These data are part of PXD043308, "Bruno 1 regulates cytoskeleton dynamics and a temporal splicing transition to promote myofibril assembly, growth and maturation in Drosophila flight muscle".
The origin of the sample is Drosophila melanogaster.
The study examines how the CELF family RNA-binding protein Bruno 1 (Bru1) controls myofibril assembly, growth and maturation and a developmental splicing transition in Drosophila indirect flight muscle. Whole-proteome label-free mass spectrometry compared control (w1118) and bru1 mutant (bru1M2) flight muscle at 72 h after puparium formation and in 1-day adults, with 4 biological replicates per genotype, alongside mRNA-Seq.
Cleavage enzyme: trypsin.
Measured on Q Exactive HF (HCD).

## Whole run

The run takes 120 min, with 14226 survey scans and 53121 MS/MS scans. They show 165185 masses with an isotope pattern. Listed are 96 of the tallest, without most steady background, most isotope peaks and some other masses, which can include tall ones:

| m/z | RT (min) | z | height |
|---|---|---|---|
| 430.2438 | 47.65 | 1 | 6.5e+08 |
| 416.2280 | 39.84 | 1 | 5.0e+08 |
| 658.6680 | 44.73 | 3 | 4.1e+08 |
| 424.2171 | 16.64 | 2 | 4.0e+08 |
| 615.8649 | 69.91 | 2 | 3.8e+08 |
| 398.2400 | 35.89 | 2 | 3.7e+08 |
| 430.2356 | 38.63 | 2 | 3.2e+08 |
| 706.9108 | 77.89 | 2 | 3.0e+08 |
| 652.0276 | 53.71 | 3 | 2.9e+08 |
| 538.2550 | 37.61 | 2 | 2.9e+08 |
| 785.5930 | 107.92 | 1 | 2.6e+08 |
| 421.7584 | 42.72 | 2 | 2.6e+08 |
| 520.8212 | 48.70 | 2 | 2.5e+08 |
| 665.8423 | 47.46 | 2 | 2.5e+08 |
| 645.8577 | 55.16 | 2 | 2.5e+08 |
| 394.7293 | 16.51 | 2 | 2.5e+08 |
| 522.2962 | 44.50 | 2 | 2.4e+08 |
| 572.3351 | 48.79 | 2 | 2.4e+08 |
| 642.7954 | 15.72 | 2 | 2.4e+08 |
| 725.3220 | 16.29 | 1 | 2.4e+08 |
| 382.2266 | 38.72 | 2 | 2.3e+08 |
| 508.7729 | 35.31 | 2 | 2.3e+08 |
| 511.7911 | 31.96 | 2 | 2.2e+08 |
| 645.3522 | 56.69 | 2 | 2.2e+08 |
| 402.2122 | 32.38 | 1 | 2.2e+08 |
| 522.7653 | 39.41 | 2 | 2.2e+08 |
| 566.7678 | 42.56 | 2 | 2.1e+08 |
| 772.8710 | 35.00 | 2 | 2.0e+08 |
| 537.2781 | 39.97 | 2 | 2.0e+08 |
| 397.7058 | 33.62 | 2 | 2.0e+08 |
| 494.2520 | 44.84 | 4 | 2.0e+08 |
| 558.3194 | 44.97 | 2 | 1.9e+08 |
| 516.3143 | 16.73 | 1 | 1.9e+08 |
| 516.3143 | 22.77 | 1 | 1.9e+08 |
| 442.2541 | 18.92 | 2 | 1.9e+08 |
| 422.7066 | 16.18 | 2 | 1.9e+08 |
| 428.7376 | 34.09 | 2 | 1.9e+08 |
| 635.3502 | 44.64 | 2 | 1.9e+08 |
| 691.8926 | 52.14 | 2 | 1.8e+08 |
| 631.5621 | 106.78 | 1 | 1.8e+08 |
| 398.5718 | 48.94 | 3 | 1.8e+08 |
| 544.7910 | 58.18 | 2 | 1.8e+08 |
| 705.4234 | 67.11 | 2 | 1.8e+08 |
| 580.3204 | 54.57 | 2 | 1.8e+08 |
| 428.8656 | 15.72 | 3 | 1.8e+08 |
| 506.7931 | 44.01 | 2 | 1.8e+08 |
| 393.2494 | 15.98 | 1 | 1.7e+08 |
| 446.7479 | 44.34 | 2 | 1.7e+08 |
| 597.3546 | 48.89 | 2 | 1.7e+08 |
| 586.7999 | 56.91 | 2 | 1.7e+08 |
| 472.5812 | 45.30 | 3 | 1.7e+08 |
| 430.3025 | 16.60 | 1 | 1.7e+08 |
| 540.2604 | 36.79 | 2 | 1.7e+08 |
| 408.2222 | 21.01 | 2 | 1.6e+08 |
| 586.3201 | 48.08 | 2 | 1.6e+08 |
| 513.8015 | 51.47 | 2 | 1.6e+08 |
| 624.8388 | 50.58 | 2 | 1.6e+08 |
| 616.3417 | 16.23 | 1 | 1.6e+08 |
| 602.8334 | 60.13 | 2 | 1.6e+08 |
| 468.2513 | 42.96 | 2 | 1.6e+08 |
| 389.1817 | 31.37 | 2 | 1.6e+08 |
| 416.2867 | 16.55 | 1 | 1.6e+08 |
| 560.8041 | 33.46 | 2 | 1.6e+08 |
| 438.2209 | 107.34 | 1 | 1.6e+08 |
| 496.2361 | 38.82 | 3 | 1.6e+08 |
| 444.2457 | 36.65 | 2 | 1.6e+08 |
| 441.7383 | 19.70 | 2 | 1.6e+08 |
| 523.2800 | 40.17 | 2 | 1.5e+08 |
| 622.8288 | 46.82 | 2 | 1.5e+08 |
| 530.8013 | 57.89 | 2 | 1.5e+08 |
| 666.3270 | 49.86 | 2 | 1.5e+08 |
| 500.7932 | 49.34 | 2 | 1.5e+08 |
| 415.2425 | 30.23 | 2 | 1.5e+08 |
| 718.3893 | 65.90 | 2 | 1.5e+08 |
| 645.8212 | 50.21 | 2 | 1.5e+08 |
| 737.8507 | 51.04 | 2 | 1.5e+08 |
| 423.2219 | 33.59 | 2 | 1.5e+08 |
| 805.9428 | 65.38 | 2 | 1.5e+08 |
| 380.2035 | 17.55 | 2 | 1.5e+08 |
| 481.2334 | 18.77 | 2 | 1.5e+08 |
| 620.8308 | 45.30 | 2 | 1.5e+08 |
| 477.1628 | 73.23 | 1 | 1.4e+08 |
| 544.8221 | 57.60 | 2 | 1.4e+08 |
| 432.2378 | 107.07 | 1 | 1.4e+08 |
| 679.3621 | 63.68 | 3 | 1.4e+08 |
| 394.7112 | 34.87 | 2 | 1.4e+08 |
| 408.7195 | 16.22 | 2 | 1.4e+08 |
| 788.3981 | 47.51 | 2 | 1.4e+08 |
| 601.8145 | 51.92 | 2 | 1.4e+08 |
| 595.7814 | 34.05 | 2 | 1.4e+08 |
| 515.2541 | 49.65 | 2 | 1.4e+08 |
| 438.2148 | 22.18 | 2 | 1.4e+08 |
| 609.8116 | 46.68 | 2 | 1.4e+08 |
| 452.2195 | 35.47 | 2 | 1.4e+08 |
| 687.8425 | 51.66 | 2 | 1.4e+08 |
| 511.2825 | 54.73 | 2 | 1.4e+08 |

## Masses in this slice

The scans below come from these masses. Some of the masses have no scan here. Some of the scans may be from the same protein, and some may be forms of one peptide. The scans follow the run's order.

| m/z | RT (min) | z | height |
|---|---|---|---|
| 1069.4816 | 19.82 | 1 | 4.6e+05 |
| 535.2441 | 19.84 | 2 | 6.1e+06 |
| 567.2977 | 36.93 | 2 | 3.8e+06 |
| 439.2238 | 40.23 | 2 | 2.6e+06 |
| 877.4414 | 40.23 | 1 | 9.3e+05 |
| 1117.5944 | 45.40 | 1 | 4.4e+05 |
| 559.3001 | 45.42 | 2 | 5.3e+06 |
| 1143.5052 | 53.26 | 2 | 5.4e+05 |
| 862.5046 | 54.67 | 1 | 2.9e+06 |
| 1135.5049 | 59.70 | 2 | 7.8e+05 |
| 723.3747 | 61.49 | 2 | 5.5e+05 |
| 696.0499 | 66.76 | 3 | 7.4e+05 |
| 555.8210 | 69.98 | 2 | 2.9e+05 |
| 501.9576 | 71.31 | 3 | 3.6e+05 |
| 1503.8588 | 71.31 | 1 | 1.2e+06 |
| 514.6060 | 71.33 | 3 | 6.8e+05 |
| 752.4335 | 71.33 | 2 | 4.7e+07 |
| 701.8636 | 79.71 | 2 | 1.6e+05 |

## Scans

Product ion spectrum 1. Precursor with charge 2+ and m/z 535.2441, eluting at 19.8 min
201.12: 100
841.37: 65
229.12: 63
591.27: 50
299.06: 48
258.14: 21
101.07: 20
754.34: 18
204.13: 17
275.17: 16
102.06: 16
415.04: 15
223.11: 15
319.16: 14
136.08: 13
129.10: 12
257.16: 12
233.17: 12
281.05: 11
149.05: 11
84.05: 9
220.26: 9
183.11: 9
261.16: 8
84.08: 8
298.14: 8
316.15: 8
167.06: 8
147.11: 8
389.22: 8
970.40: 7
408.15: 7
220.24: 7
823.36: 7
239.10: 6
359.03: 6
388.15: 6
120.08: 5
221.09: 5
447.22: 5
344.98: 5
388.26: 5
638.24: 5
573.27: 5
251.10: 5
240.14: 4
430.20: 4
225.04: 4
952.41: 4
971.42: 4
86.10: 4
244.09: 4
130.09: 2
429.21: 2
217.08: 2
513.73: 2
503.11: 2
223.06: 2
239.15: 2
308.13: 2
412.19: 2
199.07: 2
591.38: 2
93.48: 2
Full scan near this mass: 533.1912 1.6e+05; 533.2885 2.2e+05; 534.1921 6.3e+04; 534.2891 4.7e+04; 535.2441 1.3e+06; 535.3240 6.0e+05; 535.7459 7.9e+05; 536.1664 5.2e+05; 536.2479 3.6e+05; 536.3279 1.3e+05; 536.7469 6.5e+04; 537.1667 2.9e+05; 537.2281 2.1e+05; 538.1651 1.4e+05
Peptide candidates:
1. VESYGSQDGK, probability 0.99
Protein: Peptidyl-prolyl cis-trans isomerase (Q5U0U2)
Annotation:
y1 +K 147.11
y2 +G 204.13
y3 +D 319.16
y4 +Q 447.22
y6 +GS 591.27
y7 +Y 754.34
y8 +S 841.37
b2 +VE 229.12
b3 +S 316.15
y1-18 129.10
y1-17 130.09
y4-18 429.21
y4-17 430.20
y8-18 823.36
y8-18(2+) 412.19
y9-18 952.41
b3-18 298.14
a2 201.12
internal ES-18 199.07
internal ES 217.08
internal SY-28 223.11
internal QD 244.09
internal SY 251.10
internal SYG 308.13
internal GSQD 388.15
immonium E-18 84.05
immonium K-17 84.08
immonium Q 101.07
immonium E 102.06
immonium Y 136.08

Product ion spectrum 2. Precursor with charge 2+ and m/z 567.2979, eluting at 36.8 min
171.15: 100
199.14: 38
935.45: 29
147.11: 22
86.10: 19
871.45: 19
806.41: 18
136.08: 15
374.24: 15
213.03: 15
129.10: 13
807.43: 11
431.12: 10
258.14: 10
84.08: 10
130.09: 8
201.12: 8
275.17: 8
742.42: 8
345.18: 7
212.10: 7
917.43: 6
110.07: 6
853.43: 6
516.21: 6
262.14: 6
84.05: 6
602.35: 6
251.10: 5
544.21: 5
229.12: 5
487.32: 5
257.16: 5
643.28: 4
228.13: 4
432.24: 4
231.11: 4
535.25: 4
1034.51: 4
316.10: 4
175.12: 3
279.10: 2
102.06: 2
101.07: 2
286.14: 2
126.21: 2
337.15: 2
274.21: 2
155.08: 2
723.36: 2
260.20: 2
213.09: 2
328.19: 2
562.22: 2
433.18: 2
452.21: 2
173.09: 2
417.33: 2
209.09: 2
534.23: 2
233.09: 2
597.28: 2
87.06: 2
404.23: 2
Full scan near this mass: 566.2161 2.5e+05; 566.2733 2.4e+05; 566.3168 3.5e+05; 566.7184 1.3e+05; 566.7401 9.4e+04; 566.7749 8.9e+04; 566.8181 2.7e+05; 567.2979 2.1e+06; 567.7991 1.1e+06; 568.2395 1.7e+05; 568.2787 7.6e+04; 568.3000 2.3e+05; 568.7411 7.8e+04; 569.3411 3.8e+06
Peptide candidates:
1. VVEGM[+15.9949]DIVQK, probability 0.99
Protein: Peptidyl-prolyl cis-trans isomerase (Q5U0U2)
Annotation:
y1 +K 147.11
y2 +Q 275.17
y3 +V 374.24
y4 +I 487.32
y5 +D 602.35
y7 +GM[+15.9949] 806.41
y8 +E 935.45
y9 +V 1034.51
b2 +VV 199.14
b3 +E 328.19
y1-18 129.10
y1-17 130.09
y2-18 257.16
y2-17 258.14
y8-64 871.45
y8-18 917.43
a2 171.15
internal VE-28 201.12
internal VQ 228.13
internal VE 229.12
internal VEG 286.14
internal VEGM[+15.9949] 433.18
immonium E-18 84.05
immonium K-17 84.08
immonium L/I 86.10
immonium Q 101.07
immonium E 102.06

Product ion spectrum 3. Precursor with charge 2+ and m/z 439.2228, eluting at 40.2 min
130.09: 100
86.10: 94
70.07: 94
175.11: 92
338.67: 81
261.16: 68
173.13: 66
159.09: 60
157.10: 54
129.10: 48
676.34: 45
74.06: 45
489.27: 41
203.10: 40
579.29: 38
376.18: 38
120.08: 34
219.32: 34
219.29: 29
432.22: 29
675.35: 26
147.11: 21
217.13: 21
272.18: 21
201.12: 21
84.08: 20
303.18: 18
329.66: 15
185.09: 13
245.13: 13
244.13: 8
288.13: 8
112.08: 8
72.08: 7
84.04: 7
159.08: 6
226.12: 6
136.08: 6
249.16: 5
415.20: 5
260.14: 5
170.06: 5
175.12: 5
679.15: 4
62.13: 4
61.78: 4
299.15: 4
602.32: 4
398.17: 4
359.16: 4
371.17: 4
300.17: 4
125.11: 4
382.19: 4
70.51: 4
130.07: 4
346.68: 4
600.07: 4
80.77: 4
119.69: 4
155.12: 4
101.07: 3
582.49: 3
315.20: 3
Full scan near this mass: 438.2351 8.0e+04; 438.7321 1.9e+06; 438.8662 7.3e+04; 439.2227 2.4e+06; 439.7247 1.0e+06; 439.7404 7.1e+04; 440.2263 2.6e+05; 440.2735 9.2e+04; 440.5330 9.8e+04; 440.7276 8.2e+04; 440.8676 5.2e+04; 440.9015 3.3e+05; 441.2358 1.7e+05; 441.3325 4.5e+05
Peptide candidates:
1. TTWLDNK, probability 0.99
Protein: Peptidyl-prolyl cis-trans isomerase (Q5U0U2)
Annotation:
y1 +K 147.11
y2 +N 261.16
y3 +D 376.18
y4 +L 489.27
y5 +W 675.35
b2 +TT 203.10
y1-18 129.10
y1-17 130.09
y2-17 244.13
y3-17 359.16
y5-17(2+) 329.66
b2-18 185.09
b3-18 371.17
a1 74.06
a2 175.11
internal TW-28 260.14
internal WL-28 272.18
internal TW 288.13
internal WL 300.17
internal WLD 415.20
immonium K-17 84.08
immonium L/I 86.10
immonium W 159.09

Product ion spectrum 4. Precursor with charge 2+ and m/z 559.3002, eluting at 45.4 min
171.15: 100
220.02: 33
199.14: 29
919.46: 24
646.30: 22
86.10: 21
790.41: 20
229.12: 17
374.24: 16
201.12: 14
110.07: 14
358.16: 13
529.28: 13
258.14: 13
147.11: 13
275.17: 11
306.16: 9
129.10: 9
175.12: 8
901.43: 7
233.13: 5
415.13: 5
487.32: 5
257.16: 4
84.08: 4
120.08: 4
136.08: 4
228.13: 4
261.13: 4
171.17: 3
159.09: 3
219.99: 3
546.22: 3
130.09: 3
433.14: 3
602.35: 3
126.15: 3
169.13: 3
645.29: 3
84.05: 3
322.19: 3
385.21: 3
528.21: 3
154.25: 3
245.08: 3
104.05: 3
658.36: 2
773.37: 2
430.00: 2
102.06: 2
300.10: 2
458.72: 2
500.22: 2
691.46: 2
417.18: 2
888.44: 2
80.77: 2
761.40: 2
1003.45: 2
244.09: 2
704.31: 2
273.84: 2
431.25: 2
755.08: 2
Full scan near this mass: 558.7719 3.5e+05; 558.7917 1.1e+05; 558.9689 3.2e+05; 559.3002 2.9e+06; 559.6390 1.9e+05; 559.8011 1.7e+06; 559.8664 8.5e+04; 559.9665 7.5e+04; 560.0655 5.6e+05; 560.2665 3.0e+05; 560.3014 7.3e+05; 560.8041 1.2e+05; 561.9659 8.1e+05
Against scan 2, the neutral mass is about 16.00 Da lighter. Shared peaks include scan 2's b2, y1, y2, y3, y4 and y5. Moved by the same mass: that scan's y7 to 790.41, y8 to 919.46.
Peptide candidates:
1. VVEGMDIVQK, probability 0.99
Protein: Peptidyl-prolyl cis-trans isomerase (Q5U0U2)
Annotation:
y1 +K 147.11
y2 +Q 275.17
y3 +V 374.24
y4 +I 487.32
y5 +D 602.35
y7 +GM 790.41
y8 +E 919.46
b2 +VV 199.14
b4 +EG 385.21
y1-18 129.10
y1-17 130.09
y2-18 257.16
y2-17 258.14
y8-18 901.43
a2 171.15
internal VE-28 201.12
internal VQ 228.13
internal VE 229.12
internal VEGM 417.18
internal EGMD 433.14
immonium E-18 84.05
immonium K-17 84.08
immonium L/I 86.10
immonium E 102.06
immonium M 104.05

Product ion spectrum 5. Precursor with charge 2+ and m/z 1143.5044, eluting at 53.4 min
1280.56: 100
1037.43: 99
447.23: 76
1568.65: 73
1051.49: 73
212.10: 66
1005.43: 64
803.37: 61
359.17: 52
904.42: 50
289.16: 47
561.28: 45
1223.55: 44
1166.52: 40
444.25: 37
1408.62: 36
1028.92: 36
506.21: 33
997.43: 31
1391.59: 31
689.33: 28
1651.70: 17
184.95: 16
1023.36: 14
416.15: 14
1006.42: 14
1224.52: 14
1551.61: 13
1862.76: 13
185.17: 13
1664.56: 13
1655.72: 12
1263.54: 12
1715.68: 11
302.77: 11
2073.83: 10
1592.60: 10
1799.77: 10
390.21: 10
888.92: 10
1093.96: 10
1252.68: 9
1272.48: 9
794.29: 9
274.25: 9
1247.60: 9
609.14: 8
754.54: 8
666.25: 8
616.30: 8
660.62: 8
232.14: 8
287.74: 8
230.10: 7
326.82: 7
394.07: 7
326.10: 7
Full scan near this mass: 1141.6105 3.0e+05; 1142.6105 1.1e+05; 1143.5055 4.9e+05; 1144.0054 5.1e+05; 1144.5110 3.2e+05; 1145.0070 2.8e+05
Peptide candidates:
1. VIPNFM[+15.9949]C[+57.0215]QGGDFTNQNGTGGR, probability 0.99
Protein: Peptidyl-prolyl cis-trans isomerase (Q5U0U2)
Annotation:
y2 +GR 232.14
y3 +G 289.16
y4 +T 390.21
y5 +G 447.23
y6 +N 561.28
y7 +Q 689.33
y8 +N 803.37
y9 +T 904.42
y10 +F 1051.49
y11 +D 1166.52
y12 +G 1223.55
y13 +G 1280.56
y14 +Q 1408.62
y15 +C[+57.0215] 1568.65
y16 +M[+15.9949] 1715.68
y17 +F 1862.76
y19 +PN 2073.83
y19(2+) 1037.43
y20(2+) +I 1093.96
y13-17 1263.54
y14-17 1391.59
y15-17 1551.61
y16-64 1651.70
y19-64(2+) 1005.43
y19-17(2+) 1028.92
a2 185.17
internal PN 212.10
internal PNF 359.17
internal PNFM[+15.9949] 506.21

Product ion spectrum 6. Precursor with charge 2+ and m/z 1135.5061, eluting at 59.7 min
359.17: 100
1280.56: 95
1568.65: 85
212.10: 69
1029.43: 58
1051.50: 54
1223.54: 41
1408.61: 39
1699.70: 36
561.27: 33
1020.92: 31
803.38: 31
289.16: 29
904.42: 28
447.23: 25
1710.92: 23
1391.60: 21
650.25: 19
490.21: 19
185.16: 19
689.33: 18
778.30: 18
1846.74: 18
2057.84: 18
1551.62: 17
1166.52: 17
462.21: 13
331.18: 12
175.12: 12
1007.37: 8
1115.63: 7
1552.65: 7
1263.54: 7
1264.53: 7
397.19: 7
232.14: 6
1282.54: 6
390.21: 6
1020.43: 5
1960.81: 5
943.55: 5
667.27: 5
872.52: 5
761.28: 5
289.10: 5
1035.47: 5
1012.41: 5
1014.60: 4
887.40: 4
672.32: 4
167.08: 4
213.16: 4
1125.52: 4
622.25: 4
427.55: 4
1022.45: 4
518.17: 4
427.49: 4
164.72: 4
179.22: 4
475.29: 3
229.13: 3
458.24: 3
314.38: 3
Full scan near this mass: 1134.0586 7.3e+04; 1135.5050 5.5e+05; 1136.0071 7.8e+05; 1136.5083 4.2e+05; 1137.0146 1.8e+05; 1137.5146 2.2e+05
Relative to scan 5, the neutral mass is about 16.00 Da lighter. Recurring here: that scan's y8, y9, y10, y11, y12, y13, y14 and y15. Moved by the same mass, divided by the ion's charge: that scan's y16 to 1699.70, y17 to 1846.74, y19 to 2057.84, y19(2+) to 1029.43.
Peptide candidates:
1. VIPNFMC[+57.0215]QGGDFTNQNGTGGR, probability 0.99
Protein: Peptidyl-prolyl cis-trans isomerase (Q5U0U2)
Annotation:
y1 +R 175.12
y2 +G 232.14
y3 +G 289.16
y4 +T 390.21
y5 +G 447.23
y6 +N 561.27
y7 +Q 689.33
y8 +N 803.38
y9 +T 904.42
y10 +F 1051.50
y11 +D 1166.52
y12 +G 1223.54
y13 +G 1280.56
y14 +Q 1408.61
y15 +C[+57.0215] 1568.65
y16 +M 1699.70
y17 +F 1846.74
y18 +N 1960.81
y19 +P 2057.84
y19(2+) 1029.43
b2 +VI 213.16
y9-17 887.40
y13-17 1263.54
y14-17 1391.60
y15-17 1551.62
y19-18(2+) 1020.43
y19-17(2+) 1020.92
a2 185.16
internal PN 212.10
internal C[+57.0215]Q 289.10
internal PNF 359.17
internal PNFM 490.21
internal PNFMC[+57.0215] 650.25
internal PNFMC[+57.0215]Q 778.30

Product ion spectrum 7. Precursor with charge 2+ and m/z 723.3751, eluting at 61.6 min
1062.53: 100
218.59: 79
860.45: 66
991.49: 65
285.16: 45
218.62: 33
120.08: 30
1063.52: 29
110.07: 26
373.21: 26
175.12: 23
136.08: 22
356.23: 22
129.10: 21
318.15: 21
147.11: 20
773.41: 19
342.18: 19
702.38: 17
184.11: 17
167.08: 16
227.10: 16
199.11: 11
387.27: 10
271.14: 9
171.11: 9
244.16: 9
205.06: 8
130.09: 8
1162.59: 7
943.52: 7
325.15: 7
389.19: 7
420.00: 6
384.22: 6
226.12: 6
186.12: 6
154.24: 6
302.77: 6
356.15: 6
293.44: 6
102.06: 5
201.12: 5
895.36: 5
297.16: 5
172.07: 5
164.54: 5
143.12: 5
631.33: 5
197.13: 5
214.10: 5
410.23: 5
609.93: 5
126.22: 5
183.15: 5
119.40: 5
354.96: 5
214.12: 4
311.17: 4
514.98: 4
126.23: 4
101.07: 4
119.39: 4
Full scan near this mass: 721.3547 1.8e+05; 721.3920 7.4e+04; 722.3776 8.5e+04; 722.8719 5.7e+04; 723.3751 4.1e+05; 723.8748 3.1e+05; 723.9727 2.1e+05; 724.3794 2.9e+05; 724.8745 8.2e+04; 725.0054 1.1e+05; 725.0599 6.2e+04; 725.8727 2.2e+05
Peptide candidates:
1. IGNVAMSAAEDLVR, probability 0.99
Protein: UDP-glucuronosyltransferase (Ugt49B1, Q9W2J4)
Annotation:
y1 +R 175.12
y3 +LV 387.27
y5 +ED 631.33
y6 +A 702.38
y7 +A 773.41
y8 +S 860.45
y9 +M 991.49
y10 +A 1062.53
b2 +IG 171.11
b3 +N 285.16
b4 +V 384.22
a2 143.12
a4 356.23
internal GNV 271.14
internal GNVA 342.18
internal VAMS 389.19
immonium E 102.06

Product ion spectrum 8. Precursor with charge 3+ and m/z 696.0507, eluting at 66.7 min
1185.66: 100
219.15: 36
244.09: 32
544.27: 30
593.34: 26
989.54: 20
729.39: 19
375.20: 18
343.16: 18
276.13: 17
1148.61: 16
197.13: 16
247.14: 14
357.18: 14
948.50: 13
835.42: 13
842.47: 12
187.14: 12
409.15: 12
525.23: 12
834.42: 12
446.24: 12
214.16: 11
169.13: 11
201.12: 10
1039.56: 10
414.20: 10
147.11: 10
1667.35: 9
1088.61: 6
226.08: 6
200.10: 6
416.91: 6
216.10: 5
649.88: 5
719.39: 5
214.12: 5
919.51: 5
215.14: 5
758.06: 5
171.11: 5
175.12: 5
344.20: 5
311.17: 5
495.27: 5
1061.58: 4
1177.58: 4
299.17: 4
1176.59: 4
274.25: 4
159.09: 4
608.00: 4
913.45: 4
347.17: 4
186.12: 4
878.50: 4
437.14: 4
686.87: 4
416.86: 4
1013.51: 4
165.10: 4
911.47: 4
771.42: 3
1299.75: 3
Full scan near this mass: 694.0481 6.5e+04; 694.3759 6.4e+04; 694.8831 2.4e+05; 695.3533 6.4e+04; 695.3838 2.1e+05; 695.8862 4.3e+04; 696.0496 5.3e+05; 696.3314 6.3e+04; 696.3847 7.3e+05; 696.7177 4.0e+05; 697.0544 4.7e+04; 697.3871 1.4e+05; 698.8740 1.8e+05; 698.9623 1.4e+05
Peptide candidates:
1. VFQAVNELPVFLK[+57.0215]GGPADK, probability 0.75
Protein: Cytochrome c oxidase subunit 7A-like 2, isoform A (COX7AL2, Q6IHY5), if the peptide is right
Annotation:
y1 +K 147.11
y6 544.27
y7 +K[+57.0215] 729.39
y8 +L 842.47
y9 +F 989.54
y9(2+) 495.27
y10 +V 1088.61
y11 +P 1185.66
y11(2+) 593.34
y12(2+) +L 649.88
y14(2+) +NE 771.42
b2 +VF 247.14
b3 +Q 375.20
b4 +A 446.24
a2 219.15
internal PV-28 169.13
internal AV 171.11
internal VN-28 186.12
internal PV 197.13
internal QA 200.10
internal VN 214.12
internal NE-28 216.10
internal NE-18 226.08
internal NE 244.09
internal FQ 276.13
internal QAV 299.17
internal VNE 343.16
internal PVF 344.20
internal FQA 347.17
internal NEL 357.18
internal AVNE 414.20

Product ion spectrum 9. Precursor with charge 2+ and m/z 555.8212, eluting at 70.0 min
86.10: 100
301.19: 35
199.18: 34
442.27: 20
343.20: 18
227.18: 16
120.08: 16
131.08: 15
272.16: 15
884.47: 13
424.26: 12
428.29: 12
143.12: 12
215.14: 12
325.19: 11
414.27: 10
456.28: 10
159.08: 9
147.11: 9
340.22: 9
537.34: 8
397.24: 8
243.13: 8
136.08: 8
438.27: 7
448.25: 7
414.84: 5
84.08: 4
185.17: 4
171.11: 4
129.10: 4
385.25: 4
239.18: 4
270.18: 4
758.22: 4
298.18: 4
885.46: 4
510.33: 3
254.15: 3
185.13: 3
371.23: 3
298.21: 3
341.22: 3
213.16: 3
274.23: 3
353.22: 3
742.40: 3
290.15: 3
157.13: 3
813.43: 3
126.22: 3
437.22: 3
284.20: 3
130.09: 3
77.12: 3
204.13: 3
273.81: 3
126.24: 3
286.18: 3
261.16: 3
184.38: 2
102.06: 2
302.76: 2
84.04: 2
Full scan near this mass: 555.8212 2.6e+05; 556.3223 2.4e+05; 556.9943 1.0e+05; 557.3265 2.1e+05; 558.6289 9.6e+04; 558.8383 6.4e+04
Peptide candidates:
1. ILAAFFFPGK, probability 0.99
Protein: UDP-glucuronosyltransferase (Ugt49B1, Q9W2J4)
Annotation:
y1 +K 147.11
y2 +G 204.13
y3 +P 301.19
y4 +F 448.25
y6 +FF 742.40
y7 +A 813.43
y8 +A 884.47
b2 +IL 227.18
b3 +A 298.21
y1-18 129.10
y1-17 130.09
a2 199.18
internal LA-28 157.13
internal LA 185.13
internal AAF 290.15
internal AAFF 437.22
immonium K-17 84.08
immonium L/I 86.10
immonium F 120.08

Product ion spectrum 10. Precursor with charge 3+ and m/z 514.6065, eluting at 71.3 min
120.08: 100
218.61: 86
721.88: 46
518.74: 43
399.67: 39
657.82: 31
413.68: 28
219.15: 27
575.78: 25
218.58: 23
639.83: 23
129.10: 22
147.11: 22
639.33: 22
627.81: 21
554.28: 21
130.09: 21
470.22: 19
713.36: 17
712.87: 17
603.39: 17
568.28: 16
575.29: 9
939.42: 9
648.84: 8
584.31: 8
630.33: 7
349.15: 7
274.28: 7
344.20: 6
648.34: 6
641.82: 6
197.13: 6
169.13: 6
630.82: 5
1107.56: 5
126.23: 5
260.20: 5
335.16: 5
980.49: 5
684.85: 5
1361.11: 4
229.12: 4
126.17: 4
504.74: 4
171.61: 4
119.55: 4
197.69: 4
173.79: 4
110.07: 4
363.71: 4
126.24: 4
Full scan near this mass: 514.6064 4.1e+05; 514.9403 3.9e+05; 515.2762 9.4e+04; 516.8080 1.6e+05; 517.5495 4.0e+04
Peptide candidates:
1. VFQAVNELPVFLK, carrying a calcium ion in place of two protons (+37.947 Da) at an undetermined site, probability 0.90
Protein: Cytochrome c oxidase subunit 7A-like 2, isoform A (COX7AL2, Q6IHY5)
Annotation:
y1 +K 147.11
y2 +L 260.20
y5 +PVF 603.39
y10(2+) 584.31
y11(2+) +Q 648.34
y12(2+) +F 721.88
b8 939.42
y1-18 129.10
y1-17 130.09
y8-17 980.49
y11-18(2+) 639.33
y11-17(2+) 639.83
y12-18(2+) 712.87
y12-17(2+) 713.36
a2 219.15
internal PV-28 169.13
internal PV 197.13
internal PVF 344.20
immonium F 120.08
y11(2+)+i 648.84

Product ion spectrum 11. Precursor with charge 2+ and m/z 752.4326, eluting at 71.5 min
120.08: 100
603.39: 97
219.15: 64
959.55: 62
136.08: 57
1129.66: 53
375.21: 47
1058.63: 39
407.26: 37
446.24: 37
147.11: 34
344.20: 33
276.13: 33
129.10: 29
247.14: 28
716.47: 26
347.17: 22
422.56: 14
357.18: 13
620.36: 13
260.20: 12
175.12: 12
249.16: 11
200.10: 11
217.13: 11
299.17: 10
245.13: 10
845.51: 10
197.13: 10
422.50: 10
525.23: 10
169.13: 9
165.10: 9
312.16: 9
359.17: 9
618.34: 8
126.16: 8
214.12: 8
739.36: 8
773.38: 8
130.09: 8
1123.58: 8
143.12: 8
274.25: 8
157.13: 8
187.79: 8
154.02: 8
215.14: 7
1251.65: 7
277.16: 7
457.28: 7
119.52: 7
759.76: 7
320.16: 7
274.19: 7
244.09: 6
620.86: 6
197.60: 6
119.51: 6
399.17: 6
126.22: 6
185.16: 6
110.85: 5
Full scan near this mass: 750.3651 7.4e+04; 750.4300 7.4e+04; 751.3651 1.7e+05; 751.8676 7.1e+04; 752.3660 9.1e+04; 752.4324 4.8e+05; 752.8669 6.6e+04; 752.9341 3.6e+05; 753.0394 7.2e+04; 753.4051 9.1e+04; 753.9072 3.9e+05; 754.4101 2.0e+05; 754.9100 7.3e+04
Compared with scan 10, this peptide measures about 37.95 Da lighter. Recurring here: scan 10's y1, y2 and y5.
Peptide candidates:
1. VFQAVNELPVFLK, probability 0.99
Protein: Cytochrome c oxidase subunit 7A-like 2, isoform A (COX7AL2, Q6IHY5)
Annotation:
y1 +K 147.11
y2 +L 260.20
y3 +F 407.26
y5 +PV 603.39
y6 +L 716.47
y7 +E 845.51
y8 +N 959.55
y9 +V 1058.63
y10 +A 1129.66
b2 +VF 247.14
b3 +Q 375.21
b4 +A 446.24
y1-18 129.10
y1-17 130.09
y11-18(2+) 620.36
a2 219.15
internal PV-28 169.13
internal PV 197.13
internal QA 200.10
internal VN 214.12
internal NE 244.09
internal FQ 276.13
internal QAV 299.17
internal PVF 344.20
internal FQA 347.17
internal NEL 357.18
internal LPVF 457.28
immonium F 120.08

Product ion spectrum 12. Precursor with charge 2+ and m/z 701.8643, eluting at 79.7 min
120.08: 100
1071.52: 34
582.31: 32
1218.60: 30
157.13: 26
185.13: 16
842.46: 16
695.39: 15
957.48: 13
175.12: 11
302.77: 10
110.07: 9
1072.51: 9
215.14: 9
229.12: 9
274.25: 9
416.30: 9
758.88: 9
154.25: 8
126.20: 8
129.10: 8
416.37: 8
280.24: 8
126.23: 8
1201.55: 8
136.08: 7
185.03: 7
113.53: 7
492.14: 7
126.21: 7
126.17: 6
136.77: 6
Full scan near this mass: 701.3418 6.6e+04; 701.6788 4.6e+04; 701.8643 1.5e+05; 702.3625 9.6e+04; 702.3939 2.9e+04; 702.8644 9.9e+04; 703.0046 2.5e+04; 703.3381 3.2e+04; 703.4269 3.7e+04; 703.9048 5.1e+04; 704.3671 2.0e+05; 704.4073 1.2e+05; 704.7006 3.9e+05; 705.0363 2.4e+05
Peptide candidates:
1. IAFNDFLYLMR, probability 0.99
Protein: AT22559p (CG15158, Q8T415)
Annotation:
y1 +R 175.12
y4 +YLM 582.31
y5 +L 695.39
y6 +F 842.46
y7 +D 957.48
y8 +N 1071.52
y9 +F 1218.60
b2 +IA 185.13
a2 157.13
immonium F 120.08
immonium Y 136.08

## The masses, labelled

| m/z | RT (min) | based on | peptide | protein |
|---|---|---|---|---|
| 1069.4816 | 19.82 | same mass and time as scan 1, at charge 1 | VESYGSQDGK | Peptidyl-prolyl cis-trans isomerase (Q5U0U2) |
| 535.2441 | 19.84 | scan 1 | VESYGSQDGK | Peptidyl-prolyl cis-trans isomerase (Q5U0U2) |
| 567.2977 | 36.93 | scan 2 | VVEGM[+15.9949]DIVQK | Peptidyl-prolyl cis-trans isomerase (Q5U0U2) |
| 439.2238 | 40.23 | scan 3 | TTWLDNK | Peptidyl-prolyl cis-trans isomerase (Q5U0U2) |
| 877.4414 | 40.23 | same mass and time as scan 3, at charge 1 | TTWLDNK | Peptidyl-prolyl cis-trans isomerase (Q5U0U2) |
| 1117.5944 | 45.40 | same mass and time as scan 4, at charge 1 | VVEGMDIVQK | Peptidyl-prolyl cis-trans isomerase (Q5U0U2) |
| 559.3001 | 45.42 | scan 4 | VVEGMDIVQK | Peptidyl-prolyl cis-trans isomerase (Q5U0U2) |
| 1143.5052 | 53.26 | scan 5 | VIPNFM[+15.9949]C[+57.0215]QGGDFTNQNGTGGR | Peptidyl-prolyl cis-trans isomerase (Q5U0U2) |
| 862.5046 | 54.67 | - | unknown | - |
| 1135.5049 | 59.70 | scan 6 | VIPNFMC[+57.0215]QGGDFTNQNGTGGR | Peptidyl-prolyl cis-trans isomerase (Q5U0U2) |
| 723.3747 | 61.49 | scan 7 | IGNVAMSAAEDLVR | Ugt49B1 |
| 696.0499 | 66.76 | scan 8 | VFQAVNELPVFLK[+57.0215]GGPADK (uncertain) | COX7AL2, if the peptide is right |
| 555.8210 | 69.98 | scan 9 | ILAAFFFPGK | Ugt49B1 |
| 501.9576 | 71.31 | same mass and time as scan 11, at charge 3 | VFQAVNELPVFLK | COX7AL2 |
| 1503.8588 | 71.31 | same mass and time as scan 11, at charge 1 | VFQAVNELPVFLK | COX7AL2 |
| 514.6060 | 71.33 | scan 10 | VFQAVNELPVFLK with a calcium ion in place of two protons (+37.947 Da) (unlocalised) | COX7AL2 |
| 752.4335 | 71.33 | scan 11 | VFQAVNELPVFLK | COX7AL2 |
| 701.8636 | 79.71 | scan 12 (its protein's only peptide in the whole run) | IAFNDFLYLMR | AT22559p (Q8T415) (rests on one peptide) |

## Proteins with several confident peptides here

- Scans 1, 2, 3, 4, 5 and 6: 4 peptides of Peptidyl-prolyl cis-trans isomerase (Q5U0U2). These scans cover residues 86-106, 149-155 and 162-181 of its 194 residues.
- Scans 7 and 9: 2 peptides of UDP-glucuronosyltransferase (Ugt49B1, Q9W2J4). These scans cover residues 28-37 and 208-221 of its 532 residues.